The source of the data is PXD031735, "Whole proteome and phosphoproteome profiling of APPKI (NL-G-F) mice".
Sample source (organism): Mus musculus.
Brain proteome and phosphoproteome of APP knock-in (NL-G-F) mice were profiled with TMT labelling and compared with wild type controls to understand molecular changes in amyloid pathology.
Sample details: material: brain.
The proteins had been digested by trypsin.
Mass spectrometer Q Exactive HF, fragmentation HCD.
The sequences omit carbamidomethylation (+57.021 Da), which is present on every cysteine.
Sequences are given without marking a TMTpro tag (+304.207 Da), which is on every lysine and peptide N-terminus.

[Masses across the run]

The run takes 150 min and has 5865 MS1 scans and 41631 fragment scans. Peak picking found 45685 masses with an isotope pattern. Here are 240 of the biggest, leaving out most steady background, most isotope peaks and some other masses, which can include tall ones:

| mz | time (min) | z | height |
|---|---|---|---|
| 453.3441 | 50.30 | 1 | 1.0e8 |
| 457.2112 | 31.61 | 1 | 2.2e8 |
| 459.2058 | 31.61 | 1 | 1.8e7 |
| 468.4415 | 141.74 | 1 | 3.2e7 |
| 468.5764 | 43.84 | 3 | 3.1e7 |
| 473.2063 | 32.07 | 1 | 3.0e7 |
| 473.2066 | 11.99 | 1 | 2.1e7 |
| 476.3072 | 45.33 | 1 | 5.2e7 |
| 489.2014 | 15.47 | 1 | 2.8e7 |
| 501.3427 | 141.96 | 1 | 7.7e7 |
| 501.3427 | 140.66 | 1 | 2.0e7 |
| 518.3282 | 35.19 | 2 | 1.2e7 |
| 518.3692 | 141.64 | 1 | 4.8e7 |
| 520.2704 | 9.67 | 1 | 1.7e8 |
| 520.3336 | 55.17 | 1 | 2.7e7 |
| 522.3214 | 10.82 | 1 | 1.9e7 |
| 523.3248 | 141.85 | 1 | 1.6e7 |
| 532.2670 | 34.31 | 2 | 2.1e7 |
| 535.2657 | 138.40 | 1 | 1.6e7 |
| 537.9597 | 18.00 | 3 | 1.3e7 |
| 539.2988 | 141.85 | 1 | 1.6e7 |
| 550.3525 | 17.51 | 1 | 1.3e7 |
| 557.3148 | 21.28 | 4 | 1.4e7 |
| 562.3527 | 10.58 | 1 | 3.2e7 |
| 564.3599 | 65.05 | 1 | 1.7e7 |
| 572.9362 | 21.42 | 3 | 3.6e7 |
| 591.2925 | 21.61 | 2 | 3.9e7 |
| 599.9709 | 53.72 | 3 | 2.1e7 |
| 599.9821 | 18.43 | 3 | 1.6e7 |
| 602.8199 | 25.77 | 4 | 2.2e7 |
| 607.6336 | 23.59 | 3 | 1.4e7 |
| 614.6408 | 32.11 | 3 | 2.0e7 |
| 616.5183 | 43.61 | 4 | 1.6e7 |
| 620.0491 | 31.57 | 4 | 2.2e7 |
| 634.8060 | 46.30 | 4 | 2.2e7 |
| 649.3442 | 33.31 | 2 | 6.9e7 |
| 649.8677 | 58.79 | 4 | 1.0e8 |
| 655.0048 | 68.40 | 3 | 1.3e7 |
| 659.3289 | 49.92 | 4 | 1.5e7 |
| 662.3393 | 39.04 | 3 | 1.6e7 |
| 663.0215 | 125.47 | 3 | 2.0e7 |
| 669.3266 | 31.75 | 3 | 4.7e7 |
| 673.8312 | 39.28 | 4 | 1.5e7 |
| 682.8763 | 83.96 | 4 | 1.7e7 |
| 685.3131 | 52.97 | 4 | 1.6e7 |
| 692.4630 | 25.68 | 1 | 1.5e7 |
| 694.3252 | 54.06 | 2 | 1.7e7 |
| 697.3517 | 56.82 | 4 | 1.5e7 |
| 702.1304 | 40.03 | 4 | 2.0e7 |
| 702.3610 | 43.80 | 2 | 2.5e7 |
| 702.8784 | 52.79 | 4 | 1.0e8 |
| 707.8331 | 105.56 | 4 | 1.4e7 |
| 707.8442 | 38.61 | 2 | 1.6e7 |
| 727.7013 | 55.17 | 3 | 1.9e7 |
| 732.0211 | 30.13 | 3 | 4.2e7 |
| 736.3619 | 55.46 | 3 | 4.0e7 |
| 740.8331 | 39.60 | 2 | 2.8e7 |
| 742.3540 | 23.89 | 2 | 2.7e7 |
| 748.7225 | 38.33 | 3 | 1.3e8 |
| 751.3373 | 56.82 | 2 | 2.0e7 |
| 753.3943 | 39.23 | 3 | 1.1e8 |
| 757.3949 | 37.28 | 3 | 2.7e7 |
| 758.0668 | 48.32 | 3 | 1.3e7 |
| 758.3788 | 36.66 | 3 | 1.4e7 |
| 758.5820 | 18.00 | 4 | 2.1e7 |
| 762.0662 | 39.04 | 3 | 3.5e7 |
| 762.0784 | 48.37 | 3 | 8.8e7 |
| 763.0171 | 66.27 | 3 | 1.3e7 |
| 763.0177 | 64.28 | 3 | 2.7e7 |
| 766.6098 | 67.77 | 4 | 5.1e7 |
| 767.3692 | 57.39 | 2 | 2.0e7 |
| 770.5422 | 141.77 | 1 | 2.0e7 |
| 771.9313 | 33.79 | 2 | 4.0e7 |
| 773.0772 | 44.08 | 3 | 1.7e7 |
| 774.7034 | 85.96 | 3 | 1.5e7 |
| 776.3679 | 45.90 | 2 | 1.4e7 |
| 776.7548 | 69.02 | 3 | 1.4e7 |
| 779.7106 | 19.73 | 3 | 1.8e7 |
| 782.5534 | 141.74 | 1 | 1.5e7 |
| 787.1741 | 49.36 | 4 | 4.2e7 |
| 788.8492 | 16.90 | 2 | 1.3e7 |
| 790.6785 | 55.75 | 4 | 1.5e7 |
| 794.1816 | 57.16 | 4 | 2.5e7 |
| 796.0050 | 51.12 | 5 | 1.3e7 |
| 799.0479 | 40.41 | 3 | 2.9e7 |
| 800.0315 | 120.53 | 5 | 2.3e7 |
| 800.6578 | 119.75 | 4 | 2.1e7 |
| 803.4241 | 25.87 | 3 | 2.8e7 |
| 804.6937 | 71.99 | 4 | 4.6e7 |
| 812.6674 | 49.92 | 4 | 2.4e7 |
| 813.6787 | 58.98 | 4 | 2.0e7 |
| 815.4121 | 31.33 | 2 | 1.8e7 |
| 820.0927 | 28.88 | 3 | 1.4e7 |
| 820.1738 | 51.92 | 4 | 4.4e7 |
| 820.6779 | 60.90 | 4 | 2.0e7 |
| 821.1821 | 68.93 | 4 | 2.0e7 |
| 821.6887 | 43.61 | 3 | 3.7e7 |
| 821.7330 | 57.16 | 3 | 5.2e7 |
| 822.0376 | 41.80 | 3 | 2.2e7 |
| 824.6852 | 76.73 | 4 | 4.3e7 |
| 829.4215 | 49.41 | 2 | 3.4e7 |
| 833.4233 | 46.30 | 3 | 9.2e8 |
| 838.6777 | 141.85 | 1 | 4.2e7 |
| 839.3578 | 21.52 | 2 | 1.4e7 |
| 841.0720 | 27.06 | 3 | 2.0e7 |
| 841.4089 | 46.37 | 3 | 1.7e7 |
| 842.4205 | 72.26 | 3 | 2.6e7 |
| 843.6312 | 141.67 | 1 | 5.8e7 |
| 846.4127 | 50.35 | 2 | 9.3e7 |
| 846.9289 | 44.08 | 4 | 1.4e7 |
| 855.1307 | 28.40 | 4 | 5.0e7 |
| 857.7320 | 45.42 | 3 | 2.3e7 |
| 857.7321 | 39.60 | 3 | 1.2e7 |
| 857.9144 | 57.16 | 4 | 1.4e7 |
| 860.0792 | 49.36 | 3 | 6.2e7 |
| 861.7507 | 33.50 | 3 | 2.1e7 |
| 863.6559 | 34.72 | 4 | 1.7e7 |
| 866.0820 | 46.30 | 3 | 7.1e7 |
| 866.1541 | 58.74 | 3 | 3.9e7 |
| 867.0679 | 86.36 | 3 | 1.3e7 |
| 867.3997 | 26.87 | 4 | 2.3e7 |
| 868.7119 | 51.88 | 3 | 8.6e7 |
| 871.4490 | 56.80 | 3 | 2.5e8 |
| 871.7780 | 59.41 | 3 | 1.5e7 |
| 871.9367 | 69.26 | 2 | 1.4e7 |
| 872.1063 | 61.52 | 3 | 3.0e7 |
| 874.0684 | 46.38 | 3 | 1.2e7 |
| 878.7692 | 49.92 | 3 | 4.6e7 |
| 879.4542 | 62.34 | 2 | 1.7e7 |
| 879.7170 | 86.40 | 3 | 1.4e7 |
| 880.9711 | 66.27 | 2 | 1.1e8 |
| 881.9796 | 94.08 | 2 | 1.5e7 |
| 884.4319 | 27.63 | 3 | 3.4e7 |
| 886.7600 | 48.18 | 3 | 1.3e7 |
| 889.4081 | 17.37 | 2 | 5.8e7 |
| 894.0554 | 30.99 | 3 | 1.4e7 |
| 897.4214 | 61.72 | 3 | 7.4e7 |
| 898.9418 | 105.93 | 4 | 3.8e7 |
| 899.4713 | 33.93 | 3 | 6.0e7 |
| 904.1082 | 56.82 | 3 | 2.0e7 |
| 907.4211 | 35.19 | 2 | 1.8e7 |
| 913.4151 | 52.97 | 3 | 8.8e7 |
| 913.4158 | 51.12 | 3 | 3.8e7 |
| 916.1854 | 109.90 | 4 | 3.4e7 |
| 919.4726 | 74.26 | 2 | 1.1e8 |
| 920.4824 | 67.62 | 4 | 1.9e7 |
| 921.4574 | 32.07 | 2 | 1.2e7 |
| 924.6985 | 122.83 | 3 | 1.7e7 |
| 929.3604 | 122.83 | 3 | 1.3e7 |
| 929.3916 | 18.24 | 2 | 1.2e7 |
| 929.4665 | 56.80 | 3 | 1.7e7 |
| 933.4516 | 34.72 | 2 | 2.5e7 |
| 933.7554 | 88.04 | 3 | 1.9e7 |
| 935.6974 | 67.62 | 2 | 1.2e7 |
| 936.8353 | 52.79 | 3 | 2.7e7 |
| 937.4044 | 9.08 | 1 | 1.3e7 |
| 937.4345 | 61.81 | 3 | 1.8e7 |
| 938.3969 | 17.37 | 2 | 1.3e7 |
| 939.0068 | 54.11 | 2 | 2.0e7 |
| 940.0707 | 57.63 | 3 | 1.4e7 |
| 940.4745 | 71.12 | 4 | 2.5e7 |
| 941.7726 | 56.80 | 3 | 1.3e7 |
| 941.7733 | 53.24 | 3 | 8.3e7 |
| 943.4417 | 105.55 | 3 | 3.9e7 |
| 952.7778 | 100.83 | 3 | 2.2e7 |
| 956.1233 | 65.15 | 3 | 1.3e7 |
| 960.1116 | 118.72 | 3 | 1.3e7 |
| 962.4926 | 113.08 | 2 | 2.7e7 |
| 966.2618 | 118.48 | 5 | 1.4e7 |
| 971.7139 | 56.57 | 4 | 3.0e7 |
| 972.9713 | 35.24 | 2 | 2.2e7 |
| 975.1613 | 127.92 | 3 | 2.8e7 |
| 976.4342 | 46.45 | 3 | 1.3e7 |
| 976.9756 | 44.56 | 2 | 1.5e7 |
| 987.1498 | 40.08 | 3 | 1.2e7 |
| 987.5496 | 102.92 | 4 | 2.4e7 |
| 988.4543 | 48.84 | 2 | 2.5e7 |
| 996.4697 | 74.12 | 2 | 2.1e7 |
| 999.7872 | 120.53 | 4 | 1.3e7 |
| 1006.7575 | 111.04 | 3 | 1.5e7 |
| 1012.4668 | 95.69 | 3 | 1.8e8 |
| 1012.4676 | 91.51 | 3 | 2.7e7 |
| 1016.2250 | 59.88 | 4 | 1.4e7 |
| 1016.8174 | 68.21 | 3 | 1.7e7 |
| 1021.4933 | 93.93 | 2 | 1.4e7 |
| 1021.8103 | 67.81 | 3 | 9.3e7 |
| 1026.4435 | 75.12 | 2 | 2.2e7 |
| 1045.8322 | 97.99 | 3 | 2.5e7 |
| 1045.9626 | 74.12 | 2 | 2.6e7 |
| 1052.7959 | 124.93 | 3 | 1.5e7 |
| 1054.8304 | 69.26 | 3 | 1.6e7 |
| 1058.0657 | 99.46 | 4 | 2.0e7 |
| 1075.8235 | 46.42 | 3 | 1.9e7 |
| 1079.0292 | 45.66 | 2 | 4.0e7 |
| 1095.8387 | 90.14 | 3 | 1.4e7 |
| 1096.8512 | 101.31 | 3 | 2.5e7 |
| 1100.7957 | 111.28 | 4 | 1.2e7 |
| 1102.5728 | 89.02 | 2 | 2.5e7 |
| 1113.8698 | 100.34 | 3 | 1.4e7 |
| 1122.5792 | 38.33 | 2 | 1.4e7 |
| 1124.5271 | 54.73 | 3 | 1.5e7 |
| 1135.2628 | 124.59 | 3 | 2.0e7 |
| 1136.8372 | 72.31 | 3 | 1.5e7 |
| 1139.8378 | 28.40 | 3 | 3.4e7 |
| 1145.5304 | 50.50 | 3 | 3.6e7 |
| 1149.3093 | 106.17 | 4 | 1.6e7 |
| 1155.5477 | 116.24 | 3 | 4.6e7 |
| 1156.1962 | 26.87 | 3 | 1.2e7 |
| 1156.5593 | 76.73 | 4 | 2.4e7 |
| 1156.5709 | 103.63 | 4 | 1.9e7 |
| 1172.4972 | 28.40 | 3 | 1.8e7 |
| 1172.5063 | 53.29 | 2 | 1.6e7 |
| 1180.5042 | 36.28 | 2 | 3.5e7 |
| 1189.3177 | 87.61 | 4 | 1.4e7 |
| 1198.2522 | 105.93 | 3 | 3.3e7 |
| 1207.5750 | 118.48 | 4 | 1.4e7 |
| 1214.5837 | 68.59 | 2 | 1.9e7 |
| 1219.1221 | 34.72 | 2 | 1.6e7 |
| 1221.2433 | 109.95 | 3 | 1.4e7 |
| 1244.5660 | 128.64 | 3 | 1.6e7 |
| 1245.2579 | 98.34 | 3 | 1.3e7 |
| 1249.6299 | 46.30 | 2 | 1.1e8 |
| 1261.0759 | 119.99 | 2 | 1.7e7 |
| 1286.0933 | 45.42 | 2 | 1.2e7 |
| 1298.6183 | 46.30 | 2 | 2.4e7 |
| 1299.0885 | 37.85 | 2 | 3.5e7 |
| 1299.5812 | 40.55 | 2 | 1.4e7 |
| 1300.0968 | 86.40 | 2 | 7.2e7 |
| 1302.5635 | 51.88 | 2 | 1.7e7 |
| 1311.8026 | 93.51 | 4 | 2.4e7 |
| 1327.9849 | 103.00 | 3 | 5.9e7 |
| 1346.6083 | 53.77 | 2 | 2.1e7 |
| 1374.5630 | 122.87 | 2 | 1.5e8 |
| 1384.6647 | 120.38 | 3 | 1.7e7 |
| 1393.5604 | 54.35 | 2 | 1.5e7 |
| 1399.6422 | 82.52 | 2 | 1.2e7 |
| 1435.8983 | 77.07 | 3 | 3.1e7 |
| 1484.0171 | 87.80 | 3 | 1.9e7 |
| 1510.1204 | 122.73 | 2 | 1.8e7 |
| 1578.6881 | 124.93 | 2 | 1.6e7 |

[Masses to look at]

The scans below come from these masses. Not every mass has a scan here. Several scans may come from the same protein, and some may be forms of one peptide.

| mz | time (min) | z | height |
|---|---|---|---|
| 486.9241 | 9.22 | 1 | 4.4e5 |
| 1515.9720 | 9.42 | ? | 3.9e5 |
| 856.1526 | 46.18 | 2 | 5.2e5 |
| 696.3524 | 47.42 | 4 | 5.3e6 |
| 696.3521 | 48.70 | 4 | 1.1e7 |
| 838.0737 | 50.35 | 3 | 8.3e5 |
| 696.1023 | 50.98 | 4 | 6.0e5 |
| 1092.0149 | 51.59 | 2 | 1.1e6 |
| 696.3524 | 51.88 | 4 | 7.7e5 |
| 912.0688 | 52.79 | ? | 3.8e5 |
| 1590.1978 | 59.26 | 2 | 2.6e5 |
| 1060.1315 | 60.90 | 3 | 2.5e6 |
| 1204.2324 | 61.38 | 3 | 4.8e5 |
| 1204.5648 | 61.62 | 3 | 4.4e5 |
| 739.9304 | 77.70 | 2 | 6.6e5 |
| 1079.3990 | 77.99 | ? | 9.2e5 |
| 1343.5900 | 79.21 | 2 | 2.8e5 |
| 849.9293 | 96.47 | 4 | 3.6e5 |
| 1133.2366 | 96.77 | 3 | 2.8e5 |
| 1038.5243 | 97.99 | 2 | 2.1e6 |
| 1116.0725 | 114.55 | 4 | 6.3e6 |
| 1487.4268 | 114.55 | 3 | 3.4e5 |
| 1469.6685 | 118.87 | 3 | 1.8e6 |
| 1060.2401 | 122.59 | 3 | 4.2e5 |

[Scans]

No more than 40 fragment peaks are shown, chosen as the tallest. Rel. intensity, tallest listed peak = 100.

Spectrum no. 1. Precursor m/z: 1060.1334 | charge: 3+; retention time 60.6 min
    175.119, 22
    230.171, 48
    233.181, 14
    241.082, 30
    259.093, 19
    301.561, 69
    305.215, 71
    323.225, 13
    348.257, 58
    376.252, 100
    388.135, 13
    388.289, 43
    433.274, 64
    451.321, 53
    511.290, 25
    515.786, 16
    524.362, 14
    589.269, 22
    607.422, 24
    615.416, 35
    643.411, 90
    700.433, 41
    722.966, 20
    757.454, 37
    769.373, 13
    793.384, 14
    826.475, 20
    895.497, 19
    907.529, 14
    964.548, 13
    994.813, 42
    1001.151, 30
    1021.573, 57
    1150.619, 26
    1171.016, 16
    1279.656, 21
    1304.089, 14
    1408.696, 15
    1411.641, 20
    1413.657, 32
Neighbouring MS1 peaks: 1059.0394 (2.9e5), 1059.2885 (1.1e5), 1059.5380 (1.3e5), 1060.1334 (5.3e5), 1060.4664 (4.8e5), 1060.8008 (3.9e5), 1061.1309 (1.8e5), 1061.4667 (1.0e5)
Assigned peaks: y1 +K = 451.321, y2 +R = 607.422, y6 = 907.529, y7 +G = 964.548, y8 +G = 1021.573, y8(2+) = 511.290, y9 +E = 1150.619, y10 +E = 1279.656, y11 +E = 1408.696, y12(2+) +E = 769.373, b1 +A = 376.252, b2 +G = 433.274, b4 +PL = 643.411, b5 +G = 700.433, b6 +G = 757.454, b7-H3PO4 = 826.475, a1 = 348.257, a4 = 615.416, internal EE-H2O = 241.082, internal EE = 259.093, internal EEE = 388.135, intact tag = 305.215
Sequence: AGPLGGS(+79.97)S(+79.97)YEEEEEEEGGGGGERK [40%]; else AGPLGGSS(+79.97)Y(+79.97)EEEEEEEGGGGGERK [30%]; else AGPLGGS(+79.97)SY(+79.97)EEEEEEEGGGGGERK [25%]
Protein: Nectin-1 (Nectin1, Q9JKF6)

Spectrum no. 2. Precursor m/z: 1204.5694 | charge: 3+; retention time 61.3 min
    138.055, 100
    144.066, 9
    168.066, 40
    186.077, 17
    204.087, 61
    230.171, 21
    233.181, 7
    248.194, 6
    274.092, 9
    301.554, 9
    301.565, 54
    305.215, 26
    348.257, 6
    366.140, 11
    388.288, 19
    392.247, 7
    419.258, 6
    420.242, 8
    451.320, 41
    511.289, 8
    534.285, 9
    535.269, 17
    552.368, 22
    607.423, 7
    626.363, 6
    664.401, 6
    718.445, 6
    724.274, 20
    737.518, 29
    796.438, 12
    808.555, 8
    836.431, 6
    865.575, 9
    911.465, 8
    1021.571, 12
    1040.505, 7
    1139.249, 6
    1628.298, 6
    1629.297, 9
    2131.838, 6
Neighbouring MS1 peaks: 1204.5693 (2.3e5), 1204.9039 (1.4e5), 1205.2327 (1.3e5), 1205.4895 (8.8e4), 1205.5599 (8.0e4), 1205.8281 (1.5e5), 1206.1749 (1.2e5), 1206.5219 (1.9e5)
Assigned peaks: y1 +K = 451.320, y2 +R = 607.423, y8 = 1021.571, y8(2+) = 511.289, b1 +K = 737.518, b2 +A = 808.555, b3 +G = 865.575, intact tag = 305.215
Sequence: KAGPLGGS(+79.97)S(+79.97)YEEEEEEEGGGGGERK via the M+1 peak [35%]; else KAGPLGGS(+79.97)SY(+79.97)EEEEEEEGGGGGERK via the M+1 peak [30%]; else KAGPLGGSS(+79.97)Y(+79.97)EEEEEEEGGGGGERK via the M+1 peak [25%]
Protein: Nectin-1 (Nectin1, Q9JKF6)

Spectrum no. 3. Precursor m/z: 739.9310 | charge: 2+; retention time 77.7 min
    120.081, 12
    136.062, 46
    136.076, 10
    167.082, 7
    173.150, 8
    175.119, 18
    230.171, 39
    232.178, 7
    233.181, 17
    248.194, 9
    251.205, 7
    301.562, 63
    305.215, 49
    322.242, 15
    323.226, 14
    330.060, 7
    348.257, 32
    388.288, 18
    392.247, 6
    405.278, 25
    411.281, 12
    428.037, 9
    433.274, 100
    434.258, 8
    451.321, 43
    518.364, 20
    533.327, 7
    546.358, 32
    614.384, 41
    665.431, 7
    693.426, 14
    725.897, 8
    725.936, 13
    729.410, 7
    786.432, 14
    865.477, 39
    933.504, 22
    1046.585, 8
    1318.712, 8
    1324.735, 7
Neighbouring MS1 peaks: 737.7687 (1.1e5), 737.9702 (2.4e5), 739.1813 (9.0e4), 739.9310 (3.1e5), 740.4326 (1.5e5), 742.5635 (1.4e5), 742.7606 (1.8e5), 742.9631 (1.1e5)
Assigned peaks: y1 +K = 451.321, y2 +Y = 614.384, y3 +D = 729.410, y4 +G = 786.432, y5 +F = 933.504, y6 +I = 1046.585, b1 +Q = 433.274, b2 +I = 546.358, b3 +F = 693.426, b5 +GD = 865.477, a1 = 405.278, a2 = 518.364, a3 = 665.431, F immonium = 120.081, Y immonium = 136.076, intact tag = 305.215
Sequence: QIFGDYK [99%]
Protein: Myelin proteolipid protein (Plp1, P60202)

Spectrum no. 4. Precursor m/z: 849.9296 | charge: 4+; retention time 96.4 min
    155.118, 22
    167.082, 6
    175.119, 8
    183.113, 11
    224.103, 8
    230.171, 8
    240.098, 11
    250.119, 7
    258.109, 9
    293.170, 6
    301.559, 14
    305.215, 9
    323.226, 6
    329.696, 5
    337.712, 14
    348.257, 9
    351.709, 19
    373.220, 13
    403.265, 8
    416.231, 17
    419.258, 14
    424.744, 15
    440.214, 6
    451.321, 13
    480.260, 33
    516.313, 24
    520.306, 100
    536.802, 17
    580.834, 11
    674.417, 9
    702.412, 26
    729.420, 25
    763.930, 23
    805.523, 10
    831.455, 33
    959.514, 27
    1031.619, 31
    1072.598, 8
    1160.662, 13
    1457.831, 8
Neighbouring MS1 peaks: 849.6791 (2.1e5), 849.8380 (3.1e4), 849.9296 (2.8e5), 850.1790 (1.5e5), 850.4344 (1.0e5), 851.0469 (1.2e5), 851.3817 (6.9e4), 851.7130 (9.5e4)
Assigned peaks: y1 +R = 175.119, y3 +PT = 373.220, y4 +K = 805.523, y4(2+) = 403.265, y6 +PE = 1031.619, y6(2+) = 516.313, y7 +E = 1160.662, y7(2+) = 580.834, y10 +PTV = 1457.831, y10(2+) = 729.420, b1 +N = 419.258, y11-H3PO4(2+) = 763.930, b4-CH4SO = 702.412, b5-CH4SO = 831.455, b6-CH4SO = 959.514, b7-CH4SO = 1072.598, intact tag = 305.215
Sequence: NM(+15.99)TVEQLLTGS(+79.97)PTS(+79.97)PTVEPEKPTR [35%]; else NM(+15.99)T(+79.97)VEQLLTGSPTS(+79.97)PTVEPEKPTR [35%]; else NM(+15.99)TVEQLLT(+79.97)GSPTS(+79.97)PTVEPEKPTR [5%]; else NM(+15.99)TVEQLLTGSPT(+79.97)S(+79.97)PTVEPEKPTR [5%]; else anything else [20%]
Protein: (E3-independent) E2 ubiquitin-conjugating enzyme UBE2O (Ube2o, Q6ZPJ3)

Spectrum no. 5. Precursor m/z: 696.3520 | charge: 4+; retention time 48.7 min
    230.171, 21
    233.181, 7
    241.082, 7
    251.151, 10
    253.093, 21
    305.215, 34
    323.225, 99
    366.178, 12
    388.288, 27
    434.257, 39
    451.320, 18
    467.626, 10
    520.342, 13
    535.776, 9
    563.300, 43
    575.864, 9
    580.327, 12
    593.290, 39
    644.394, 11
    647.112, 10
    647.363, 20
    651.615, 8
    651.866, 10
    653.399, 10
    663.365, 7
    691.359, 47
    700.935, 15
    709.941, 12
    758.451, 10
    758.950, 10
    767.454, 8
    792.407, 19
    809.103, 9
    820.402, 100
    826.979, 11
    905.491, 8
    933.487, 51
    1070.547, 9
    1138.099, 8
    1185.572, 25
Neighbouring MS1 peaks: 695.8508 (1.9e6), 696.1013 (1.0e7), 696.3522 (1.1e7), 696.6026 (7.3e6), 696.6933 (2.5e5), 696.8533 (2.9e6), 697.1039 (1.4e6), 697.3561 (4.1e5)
Assigned peaks: nothing assigned
Sequence: no reliable match

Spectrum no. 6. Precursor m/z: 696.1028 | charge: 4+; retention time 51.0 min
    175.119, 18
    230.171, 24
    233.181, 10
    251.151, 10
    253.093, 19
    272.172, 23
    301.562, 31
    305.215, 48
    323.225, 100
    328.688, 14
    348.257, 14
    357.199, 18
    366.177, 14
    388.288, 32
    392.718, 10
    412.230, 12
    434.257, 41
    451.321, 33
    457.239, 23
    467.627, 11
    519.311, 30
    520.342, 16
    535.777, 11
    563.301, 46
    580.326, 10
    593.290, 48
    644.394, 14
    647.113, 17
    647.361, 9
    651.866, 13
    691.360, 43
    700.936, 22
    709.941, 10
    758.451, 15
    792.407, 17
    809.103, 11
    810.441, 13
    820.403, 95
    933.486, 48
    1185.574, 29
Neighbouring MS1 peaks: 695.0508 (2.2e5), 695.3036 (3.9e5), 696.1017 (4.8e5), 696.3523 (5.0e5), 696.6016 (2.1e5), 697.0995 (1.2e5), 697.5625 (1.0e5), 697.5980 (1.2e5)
Assigned peaks: nothing assigned
Sequence: no peptide assigned

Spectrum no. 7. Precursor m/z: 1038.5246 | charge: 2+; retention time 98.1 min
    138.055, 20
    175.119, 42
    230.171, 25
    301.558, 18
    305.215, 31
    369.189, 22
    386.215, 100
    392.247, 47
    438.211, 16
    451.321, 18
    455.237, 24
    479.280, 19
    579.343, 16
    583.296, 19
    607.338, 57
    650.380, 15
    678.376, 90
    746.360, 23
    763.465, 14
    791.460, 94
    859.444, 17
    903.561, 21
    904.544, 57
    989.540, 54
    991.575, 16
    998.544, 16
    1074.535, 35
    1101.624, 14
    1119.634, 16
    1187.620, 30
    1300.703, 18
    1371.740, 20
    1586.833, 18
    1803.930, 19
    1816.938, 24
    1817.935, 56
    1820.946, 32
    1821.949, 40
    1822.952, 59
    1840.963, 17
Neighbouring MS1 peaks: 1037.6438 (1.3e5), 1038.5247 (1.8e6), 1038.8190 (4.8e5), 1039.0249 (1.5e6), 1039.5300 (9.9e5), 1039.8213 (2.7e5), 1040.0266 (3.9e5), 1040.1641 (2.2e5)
Assigned peaks: y1 +R = 175.119, y3 +PN = 386.215, b1 +S = 392.247, b2 +S = 479.280, b3 +Q = 607.338, b4 +A = 678.376, b5 +L = 791.460, b6 +L = 904.544, b7 +S = 991.575, b8 +Q = 1119.634, y3-NH3 = 369.189, y4-H3PO4 = 455.237, y5-H3PO4 = 583.296, y6-H3PO4 = 746.360, y7-H3PO4 = 859.444, y9-H3PO4 = 1074.535, y10-H3PO4 = 1187.620, y11-H3PO4 = 1300.703, y12-H3PO4 = 1371.740, y14-H3PO4 = 1586.833, b8-H2O = 1101.624, a3 = 579.343, a4 = 650.380, a5 = 763.465, prec-H3PO4(2+) = 989.540, intact tag = 305.215
Sequence: SSQALLSQLYQS(+79.97)PNR [99%]
Protein: ELAV-like protein 4 (Elavl4, Q61701)

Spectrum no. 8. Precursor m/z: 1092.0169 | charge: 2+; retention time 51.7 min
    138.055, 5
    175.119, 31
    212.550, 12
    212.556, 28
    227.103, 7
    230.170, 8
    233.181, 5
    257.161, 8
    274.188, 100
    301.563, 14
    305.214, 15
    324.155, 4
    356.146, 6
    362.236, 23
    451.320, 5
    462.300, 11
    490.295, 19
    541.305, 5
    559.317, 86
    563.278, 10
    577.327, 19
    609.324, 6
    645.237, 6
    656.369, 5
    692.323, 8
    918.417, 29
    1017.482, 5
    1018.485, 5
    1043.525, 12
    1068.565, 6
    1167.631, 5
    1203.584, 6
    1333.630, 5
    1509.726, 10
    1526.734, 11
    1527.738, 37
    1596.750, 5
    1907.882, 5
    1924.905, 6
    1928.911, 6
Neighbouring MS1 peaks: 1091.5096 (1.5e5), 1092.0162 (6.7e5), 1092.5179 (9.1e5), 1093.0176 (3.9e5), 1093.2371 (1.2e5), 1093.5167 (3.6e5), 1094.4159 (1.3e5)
Assigned peaks: y1 +R = 175.119, y2 +V = 274.188, y5 +SSD = 563.278, y6 +E = 692.323, y8 +PE = 918.417, y9 +V = 1017.482, y11 +SV = 1203.584, y14 +PPE = 1526.734, b1 +G = 362.236, b2 +Q = 490.295, y2-NH3 = 257.161, b3-H3PO4 = 559.317, b4-H3PO4 = 656.369, b8-H3PO4 = 1068.565, b9-H3PO4 = 1167.631, a2 = 462.300, internal PE = 227.103, internal PPE = 324.155, internal PEE = 356.146, internal PPESVV = 609.324, internal PEESSD = 645.237, intact tag = 305.214, y9 13C = 1018.485
Sequence: GQS(+79.97)PPESVVPEESSDVR [98%]
Protein: Serine/threonine-protein kinase LMTK2 (Lmtk2, Q3TYD6)

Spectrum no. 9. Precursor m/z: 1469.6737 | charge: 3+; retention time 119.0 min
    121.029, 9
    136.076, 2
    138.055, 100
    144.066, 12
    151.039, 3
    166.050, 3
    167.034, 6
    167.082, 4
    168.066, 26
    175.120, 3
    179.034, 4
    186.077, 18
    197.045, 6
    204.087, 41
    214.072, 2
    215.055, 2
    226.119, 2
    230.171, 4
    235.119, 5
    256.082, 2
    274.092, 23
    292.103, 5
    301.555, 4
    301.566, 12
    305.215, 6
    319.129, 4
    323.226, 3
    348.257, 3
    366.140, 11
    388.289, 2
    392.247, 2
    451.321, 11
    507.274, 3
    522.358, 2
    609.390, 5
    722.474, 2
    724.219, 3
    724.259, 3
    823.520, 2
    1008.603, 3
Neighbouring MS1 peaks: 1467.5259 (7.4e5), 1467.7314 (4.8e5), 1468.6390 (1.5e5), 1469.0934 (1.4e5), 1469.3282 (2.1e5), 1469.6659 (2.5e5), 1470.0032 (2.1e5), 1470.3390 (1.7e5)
Assigned peaks: nothing assigned
Sequence: no peptide assigned

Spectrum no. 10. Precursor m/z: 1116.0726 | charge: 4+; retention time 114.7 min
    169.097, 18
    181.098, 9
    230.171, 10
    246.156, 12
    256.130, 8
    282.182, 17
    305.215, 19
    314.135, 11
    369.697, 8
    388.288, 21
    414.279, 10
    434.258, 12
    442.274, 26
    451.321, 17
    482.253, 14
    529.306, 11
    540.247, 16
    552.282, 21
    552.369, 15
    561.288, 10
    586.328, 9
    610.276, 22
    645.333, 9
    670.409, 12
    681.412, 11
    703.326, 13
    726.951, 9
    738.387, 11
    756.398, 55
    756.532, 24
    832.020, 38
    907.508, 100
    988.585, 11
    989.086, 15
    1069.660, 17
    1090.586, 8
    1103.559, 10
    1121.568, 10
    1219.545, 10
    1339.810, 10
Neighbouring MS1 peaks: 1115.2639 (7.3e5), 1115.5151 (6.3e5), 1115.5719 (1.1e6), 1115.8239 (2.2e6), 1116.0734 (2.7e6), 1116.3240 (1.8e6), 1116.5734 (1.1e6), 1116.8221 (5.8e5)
Assigned peaks: y1 +K = 451.321, y2 +T = 552.369, y3 +E = 681.412, y5 +PE = 907.508, y6 +K = 1339.810, y6(2+) = 670.409, y7(2+) +L = 726.951, y9(2+) +PI = 832.020, y12(2+) +PTD = 988.585, b1 +H = 442.274, b2 +S = 529.306, b3 +G = 586.328, b7(2+) = 540.247, b5-H3PO4 = 756.398, b9-H3PO4 = 1219.545, b9-H3PO4(2+) = 610.276, a1 = 414.279, internal PA = 169.097, internal PAL = 282.182, internal PTD = 314.135, internal PILK = 756.532, intact tag = 305.215, y12(2+) 13C = 989.086
Sequence: HSGTS(+79.97)PQAS(+79.97)PALLTEEGSPTAPTDPILKPEETK via the M+2 peak [55%]; else HSGTS(+79.97)PQASPALLTEEGS(+79.97)PTAPTDPILKPEETK via the M+2 peak [15%]; else HSGT(+79.97)SPQAS(+79.97)PALLTEEGSPTAPTDPILKPEETK via the M+2 peak [10%]; else anything else [20%]
Protein: Serine/threonine-protein kinase LMTK2 (Lmtk2, Q3TYD6), if the peptide is right

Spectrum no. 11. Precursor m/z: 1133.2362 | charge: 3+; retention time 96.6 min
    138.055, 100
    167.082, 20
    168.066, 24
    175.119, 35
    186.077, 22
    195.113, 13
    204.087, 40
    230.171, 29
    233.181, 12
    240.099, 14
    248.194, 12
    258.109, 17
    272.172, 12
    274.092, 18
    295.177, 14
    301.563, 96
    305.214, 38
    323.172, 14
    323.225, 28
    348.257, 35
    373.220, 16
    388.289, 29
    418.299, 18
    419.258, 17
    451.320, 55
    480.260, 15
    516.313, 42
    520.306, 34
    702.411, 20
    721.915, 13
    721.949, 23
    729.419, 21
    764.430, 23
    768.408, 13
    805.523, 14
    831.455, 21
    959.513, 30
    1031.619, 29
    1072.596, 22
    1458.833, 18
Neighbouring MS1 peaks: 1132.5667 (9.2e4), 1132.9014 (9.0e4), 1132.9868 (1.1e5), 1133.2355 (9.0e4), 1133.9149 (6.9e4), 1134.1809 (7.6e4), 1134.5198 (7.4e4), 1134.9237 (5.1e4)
Assigned peaks: y1 +R = 175.119, y3 +PT = 373.220, y4 +K = 805.523, y6 +PE = 1031.619, y6(2+) = 516.313, y10(2+) = 729.419, b1 +N = 419.258, intact tag = 305.214
Sequence: NM(+15.99)T(+79.97)VEQLLTGSPTS(+79.97)PTVEPEKPTR via the M+1 peak [30%]; else NM(+15.99)T(+79.97)VEQLLTGS(+79.97)PTSPTVEPEKPTR via the M+1 peak [25%]; else NM(+15.99)T(+79.97)VEQLLT(+79.97)GSPTSPTVEPEKPTR via the M+1 peak [10%]; else NM(+15.99)T(+79.97)VEQLLTGSPT(+79.97)SPTVEPEKPTR via the M+1 peak [5%]; else anything else [30%]
Protein: (E3-independent) E2 ubiquitin-conjugating enzyme UBE2O (Ube2o, Q6ZPJ3), if the peptide is right

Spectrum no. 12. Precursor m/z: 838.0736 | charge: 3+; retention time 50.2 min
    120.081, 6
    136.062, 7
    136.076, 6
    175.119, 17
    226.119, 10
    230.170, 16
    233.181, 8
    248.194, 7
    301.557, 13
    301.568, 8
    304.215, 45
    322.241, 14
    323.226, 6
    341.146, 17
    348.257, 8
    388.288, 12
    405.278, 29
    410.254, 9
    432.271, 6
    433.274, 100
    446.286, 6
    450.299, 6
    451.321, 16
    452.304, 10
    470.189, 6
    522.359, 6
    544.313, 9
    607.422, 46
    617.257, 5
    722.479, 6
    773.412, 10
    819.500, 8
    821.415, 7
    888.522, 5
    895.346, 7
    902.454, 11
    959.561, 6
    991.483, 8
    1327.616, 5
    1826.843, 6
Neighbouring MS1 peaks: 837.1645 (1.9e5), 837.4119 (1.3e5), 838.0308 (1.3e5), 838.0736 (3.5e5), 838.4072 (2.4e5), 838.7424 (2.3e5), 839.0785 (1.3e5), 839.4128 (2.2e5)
Assigned peaks: y1 +R = 175.119, y2 +K = 607.422, y2(2+) = 304.215, y4 +PD = 819.500, y4(2+) = 410.254, b1 +Q = 433.274, b4 +PQD = 773.412, b5 +E = 902.454, b8 +FYD = 1327.616, y5-H3PO4 = 888.522, y6-H3PO4 = 959.561, y7-H3PO4(2+) = 544.313, y11-H3PO4(2+) = 821.415, y14-H3PO4(2+) = 991.483, a1 = 405.278, internal PQ = 226.119, internal PQD = 341.146, internal PQDE = 470.189, internal PQDEF = 617.257, F immonium = 120.081, Y immonium = 136.076
Sequence: QPQDEFYDQAS(+79.97)PDKR [99%]
Protein: Protocadherin 9 (Pcdh9, F8VPK8)

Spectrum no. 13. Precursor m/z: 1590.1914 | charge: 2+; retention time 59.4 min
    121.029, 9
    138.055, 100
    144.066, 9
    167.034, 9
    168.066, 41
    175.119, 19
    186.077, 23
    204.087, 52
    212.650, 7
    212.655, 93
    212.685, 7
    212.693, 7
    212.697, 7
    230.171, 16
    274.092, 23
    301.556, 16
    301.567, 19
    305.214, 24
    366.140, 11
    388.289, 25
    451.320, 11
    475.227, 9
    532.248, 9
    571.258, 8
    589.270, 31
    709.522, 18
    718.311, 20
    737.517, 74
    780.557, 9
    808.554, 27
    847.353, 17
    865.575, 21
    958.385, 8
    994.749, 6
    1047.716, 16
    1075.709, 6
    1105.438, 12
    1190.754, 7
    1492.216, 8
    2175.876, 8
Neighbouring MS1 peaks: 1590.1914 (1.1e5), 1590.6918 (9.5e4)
Assigned peaks: y1 +R = 175.119, y5 = 475.227, y6 +G = 532.248, y7 +G = 589.270, y8 +E = 718.311, y9 +E = 847.353, y11 +EE = 1105.438, b1 +K = 737.517, b2 +A = 808.554, b3 +G = 865.575, b5 +PL = 1075.709, y7-H2O = 571.258, y10-H2O = 958.385, a1 = 709.522, a2 = 780.557, a5 = 1047.716, intact tag = 305.214
Sequence: KAGPLGGS(+79.97)SY(+79.97)EEEEEEEGGGGGER via the M+1 peak [30%]; else KAGPLGGSS(+79.97)Y(+79.97)EEEEEEEGGGGGER via the M+1 peak [30%]; else KAGPLGGS(+79.97)S(+79.97)YEEEEEEEGGGGGER via the M+1 peak [30%]
Protein: Nectin-1 (Nectin1, Q9JKF6)

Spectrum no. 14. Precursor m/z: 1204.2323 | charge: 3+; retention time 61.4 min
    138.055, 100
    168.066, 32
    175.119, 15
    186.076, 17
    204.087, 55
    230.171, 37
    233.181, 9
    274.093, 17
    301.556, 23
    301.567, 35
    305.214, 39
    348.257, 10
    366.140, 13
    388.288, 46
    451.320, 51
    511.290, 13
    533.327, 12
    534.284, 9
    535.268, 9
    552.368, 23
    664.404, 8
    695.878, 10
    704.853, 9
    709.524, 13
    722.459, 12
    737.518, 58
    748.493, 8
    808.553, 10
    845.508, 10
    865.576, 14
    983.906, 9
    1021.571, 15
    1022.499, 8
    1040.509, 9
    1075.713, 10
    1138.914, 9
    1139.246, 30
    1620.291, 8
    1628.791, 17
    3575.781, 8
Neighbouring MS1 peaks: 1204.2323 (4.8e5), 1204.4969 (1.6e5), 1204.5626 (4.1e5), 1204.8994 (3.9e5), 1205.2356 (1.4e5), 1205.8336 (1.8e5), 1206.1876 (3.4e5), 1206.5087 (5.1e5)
Assigned peaks: y1 +K = 451.320, y8 = 1021.571, y8(2+) = 511.290, y11(2+) +EEE = 704.853, b1 +K = 737.518, b2 +A = 808.553, b3 +G = 865.576, b5 +PL = 1075.713, a1 = 709.524, intact tag = 305.214
Sequence: KAGPLGGS(+79.97)S(+79.97)YEEEEEEEGGGGGERK [35%]; else KAGPLGGS(+79.97)SY(+79.97)EEEEEEEGGGGGERK [25%]; else KAGPLGGSS(+79.97)Y(+79.97)EEEEEEEGGGGGERK [25%]
Protein: Nectin-1 (Nectin1, Q9JKF6)

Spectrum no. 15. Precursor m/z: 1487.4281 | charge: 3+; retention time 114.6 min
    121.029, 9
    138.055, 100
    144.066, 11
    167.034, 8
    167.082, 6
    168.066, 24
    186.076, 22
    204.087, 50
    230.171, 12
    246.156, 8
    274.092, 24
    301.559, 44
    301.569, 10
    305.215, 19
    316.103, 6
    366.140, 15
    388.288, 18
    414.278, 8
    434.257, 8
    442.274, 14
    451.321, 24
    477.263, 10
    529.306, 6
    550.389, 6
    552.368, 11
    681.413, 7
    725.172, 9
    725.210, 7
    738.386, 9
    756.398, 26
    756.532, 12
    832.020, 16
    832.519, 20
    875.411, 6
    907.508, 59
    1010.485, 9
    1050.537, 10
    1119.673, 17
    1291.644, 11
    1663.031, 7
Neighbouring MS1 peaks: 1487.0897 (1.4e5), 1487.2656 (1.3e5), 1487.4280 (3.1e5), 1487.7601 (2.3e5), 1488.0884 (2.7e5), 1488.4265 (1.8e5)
Assigned peaks: y1 +K = 451.321, y2 +T = 552.368, y3 +E = 681.413, y5 +PE = 907.508, y9 = 1663.031, y9(2+) = 832.020, b1 +H = 442.274, b2 +S = 529.306, b5-H3PO4 = 756.398, a1 = 414.278, internal PILK = 756.532, intact tag = 305.215, y9(2+) 13C = 832.519
Sequence: HSGTS(+79.97)PQASPALLTEEGS(+79.97)PTAPTDPILKPEETK via the M+1 peak [25%]; else HSGTS(+79.97)PQAS(+79.97)PALLTEEGSPTAPTDPILKPEETK via the M+1 peak [15%]; else HSGTSPQAS(+79.97)PALLTEEGS(+79.97)PTAPTDPILKPEETK via the M+1 peak [10%]; else HSGTS(+79.97)PQASPALLTEEGSPTAPT(+79.97)DPILKPEETK via the M+1 peak [10%]; else anything else [40%]
Protein: Serine/threonine-protein kinase LMTK2 (Lmtk2, Q3TYD6), if the peptide is right

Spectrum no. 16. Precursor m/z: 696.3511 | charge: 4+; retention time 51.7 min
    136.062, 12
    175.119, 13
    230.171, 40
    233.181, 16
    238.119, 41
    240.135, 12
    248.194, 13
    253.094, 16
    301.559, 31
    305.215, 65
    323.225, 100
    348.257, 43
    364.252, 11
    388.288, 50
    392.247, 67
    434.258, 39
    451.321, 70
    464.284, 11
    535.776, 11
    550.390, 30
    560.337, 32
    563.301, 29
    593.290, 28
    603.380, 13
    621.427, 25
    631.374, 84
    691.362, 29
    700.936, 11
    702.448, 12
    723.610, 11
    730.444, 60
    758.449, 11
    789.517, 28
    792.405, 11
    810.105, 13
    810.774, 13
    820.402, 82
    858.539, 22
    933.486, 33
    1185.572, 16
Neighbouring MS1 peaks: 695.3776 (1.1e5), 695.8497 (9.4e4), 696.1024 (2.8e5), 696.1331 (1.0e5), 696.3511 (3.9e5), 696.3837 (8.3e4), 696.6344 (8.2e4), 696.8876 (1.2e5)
Assigned peaks: nothing assigned
Sequence: not identified

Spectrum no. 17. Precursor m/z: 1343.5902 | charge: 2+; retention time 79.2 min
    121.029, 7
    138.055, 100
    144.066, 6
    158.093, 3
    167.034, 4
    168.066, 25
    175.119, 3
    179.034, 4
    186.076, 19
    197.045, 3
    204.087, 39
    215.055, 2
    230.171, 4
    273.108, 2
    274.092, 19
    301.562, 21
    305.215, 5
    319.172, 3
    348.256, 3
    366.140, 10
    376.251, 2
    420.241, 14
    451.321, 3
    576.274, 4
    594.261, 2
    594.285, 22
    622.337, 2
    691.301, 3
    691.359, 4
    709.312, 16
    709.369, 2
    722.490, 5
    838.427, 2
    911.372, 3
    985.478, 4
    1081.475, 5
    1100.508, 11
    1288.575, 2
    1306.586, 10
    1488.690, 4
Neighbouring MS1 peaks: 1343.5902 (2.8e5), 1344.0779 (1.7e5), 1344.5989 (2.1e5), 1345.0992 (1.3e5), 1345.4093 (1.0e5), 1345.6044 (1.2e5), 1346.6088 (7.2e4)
Assigned peaks: y1 +R = 175.119, y3 +GS = 319.172, y6 +SST = 594.285, y7 +D = 709.312, y9 +SD = 911.372, y11 +GI = 1081.475, y13 +PQ = 1306.586, b1 +D = 420.241, b3 +TT = 622.337, b4 +S = 709.369, b6 +FE = 985.478, b7 +D = 1100.508, y1-NH3 = 158.093, y6-H2O = 576.274, y7-H2O = 691.301, y13-H2O = 1288.575, y15-H3PO4 = 1488.690, b4-H2O = 691.359, b5-H2O = 838.427, intact tag = 305.215
Sequence: DTTSFEDIS(+79.97)PQGISDDSSTGSR [99%]
Protein: Girdin (Ccdc88a, Q5SNZ0)

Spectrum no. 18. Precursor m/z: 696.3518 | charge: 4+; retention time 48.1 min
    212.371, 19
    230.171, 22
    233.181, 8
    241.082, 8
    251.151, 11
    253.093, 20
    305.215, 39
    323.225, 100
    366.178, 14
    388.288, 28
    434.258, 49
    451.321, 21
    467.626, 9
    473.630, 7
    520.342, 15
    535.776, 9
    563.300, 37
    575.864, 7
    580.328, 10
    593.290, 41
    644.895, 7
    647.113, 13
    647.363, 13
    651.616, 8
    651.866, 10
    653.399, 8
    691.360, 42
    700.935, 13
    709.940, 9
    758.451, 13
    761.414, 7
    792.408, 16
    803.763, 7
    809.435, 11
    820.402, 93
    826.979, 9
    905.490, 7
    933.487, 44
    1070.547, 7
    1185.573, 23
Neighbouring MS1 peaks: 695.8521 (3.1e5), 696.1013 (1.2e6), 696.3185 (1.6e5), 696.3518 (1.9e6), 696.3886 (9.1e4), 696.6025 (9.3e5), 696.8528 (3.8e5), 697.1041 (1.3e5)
Assigned peaks: nothing assigned
Sequence: no peptide assigned

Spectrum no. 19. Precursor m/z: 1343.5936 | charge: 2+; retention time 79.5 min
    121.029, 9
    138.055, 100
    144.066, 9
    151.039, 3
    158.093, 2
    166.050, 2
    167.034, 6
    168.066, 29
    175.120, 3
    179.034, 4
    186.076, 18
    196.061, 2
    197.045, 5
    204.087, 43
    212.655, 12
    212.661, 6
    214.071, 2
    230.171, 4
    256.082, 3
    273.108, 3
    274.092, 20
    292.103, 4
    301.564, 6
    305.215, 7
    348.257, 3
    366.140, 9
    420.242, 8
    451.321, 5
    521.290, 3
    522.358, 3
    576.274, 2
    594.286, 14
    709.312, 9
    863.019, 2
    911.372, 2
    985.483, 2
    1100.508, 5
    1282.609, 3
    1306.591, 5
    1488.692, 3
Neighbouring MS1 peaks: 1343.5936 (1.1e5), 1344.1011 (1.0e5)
Same precursor as scan 17 and at about the same time. Shared peaks include that scan's b1, b6, b7, y1, y6, y7, y9 and y13.
Assigned peaks: y1 +R = 175.120, y6 = 594.286, y7 +D = 709.312, y9 +SD = 911.372, y13 = 1306.591, b1 +D = 420.242, b2 +T = 521.290, b6 = 985.483, b7 +D = 1100.508, y1-NH3 = 158.093, y6-H2O = 576.274, y15-H3PO4 = 1488.692, b9-H3PO4 = 1282.609, intact tag = 305.215
Sequence: DTTSFEDIS(+79.97)PQGISDDSSTGSR [90%]
Protein: Girdin (Ccdc88a, Q5SNZ0)

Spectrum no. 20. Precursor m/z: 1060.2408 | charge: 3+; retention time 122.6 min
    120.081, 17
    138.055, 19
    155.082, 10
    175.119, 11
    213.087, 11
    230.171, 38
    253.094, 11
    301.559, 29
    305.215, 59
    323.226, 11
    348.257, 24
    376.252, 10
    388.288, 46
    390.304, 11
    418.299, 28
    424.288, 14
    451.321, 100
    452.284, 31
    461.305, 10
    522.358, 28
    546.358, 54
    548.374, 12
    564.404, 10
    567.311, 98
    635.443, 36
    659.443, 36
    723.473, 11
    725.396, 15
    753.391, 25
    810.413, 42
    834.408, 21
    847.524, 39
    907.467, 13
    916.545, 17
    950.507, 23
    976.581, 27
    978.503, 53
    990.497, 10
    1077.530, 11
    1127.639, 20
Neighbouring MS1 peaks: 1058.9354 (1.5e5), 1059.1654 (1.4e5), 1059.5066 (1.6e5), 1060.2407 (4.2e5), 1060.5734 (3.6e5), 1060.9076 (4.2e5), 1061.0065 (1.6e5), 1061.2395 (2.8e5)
Assigned peaks: y1 +K = 451.321, y2 +A = 522.358, y3 +L = 635.443, y5 +PD = 847.524, b1 +F = 452.284, b2 +D = 567.311, b3 +W = 753.391, b4 +G = 810.413, b5 +P = 907.467, b6 +A = 978.503, y6-H3PO4 = 916.545, y8-H3PO4 = 1127.639, a1 = 424.288, a3 = 725.396, a6 = 950.507, internal GP = 155.082, internal PD = 213.087, internal PPTTFK = 976.581, F immonium = 120.081, intact tag = 305.215
Sequence: FDWGPAPPTTFKPNS(+79.97)PDLAK [90%]
Protein: Protocadherin 9 (Pcdh9, F8VPK8)

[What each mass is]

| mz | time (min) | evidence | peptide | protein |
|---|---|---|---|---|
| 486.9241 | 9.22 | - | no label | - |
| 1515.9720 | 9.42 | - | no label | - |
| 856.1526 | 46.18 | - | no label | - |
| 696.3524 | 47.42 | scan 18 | no label | - |
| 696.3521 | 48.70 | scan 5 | no label | - |
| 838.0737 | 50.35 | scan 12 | QPQDEFYDQAS(+79.97)PDKR | Pcdh9 |
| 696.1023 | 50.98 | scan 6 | no label | - |
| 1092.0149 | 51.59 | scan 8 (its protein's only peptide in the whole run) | GQS(+79.97)PPESVVPEESSDVR | Lmtk2 (rests on one peptide) |
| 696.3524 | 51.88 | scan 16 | no label | - |
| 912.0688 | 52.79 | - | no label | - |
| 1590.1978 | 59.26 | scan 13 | KAGPLGGS(+79.97)SY(+79.97)EEEEEEEGGGGGER via the M+1 peak (site uncertain) | Nectin1 |
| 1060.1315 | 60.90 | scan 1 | AGPLGGS(+79.97)S(+79.97)YEEEEEEEGGGGGERK (site uncertain) | Nectin1 |
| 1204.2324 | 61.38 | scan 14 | KAGPLGGS(+79.97)S(+79.97)YEEEEEEEGGGGGERK (site uncertain) | Nectin1 |
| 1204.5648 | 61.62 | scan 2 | KAGPLGGS(+79.97)S(+79.97)YEEEEEEEGGGGGERK via the M+1 peak (site uncertain) | Nectin1 |
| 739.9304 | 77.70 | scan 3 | QIFGDYK | Plp1 |
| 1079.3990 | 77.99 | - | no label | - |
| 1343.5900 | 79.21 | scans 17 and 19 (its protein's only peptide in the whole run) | DTTSFEDIS(+79.97)PQGISDDSSTGSR | Ccdc88a (rests on one peptide) |
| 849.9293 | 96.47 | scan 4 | NM(+15.99)TVEQLLTGS(+79.97)PTS(+79.97)PTVEPEKPTR (site uncertain) | Ube2o |
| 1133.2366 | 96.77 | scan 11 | NM(+15.99)T(+79.97)VEQLLTGSPTS(+79.97)PTVEPEKPTR via the M+1 peak (only a guess) | Ube2o, if the peptide is right |
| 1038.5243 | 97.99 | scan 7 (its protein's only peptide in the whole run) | SSQALLSQLYQS(+79.97)PNR | Elavl4 (rests on one peptide) |
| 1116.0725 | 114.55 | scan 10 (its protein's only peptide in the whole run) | HSGTS(+79.97)PQAS(+79.97)PALLTEEGSPTAPTDPILKPEETK via the M+2 peak (uncertain) | Lmtk2, if the peptide is right (rests on one peptide) |
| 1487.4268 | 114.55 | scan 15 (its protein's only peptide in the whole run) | HSGTS(+79.97)PQASPALLTEEGS(+79.97)PTAPTDPILKPEETK via the M+1 peak (only a guess) | Lmtk2, if the peptide is right (rests on one peptide) |
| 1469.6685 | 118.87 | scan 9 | no label | - |
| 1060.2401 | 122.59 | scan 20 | FDWGPAPPTTFKPNS(+79.97)PDLAK | Pcdh9 |

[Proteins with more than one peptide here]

- Scans 1, 2, 13 and 14: 3 peptides of Nectin-1 (Nectin1, Q9JKF6). These scans cover residues 426-450 of its 515 residues.
- Scans 12 and 20: 2 peptides of Protocadherin 9 (Pcdh9, F8VPK8). These scans cover residues 918-937 and 1088-1102 of its 1237 residues.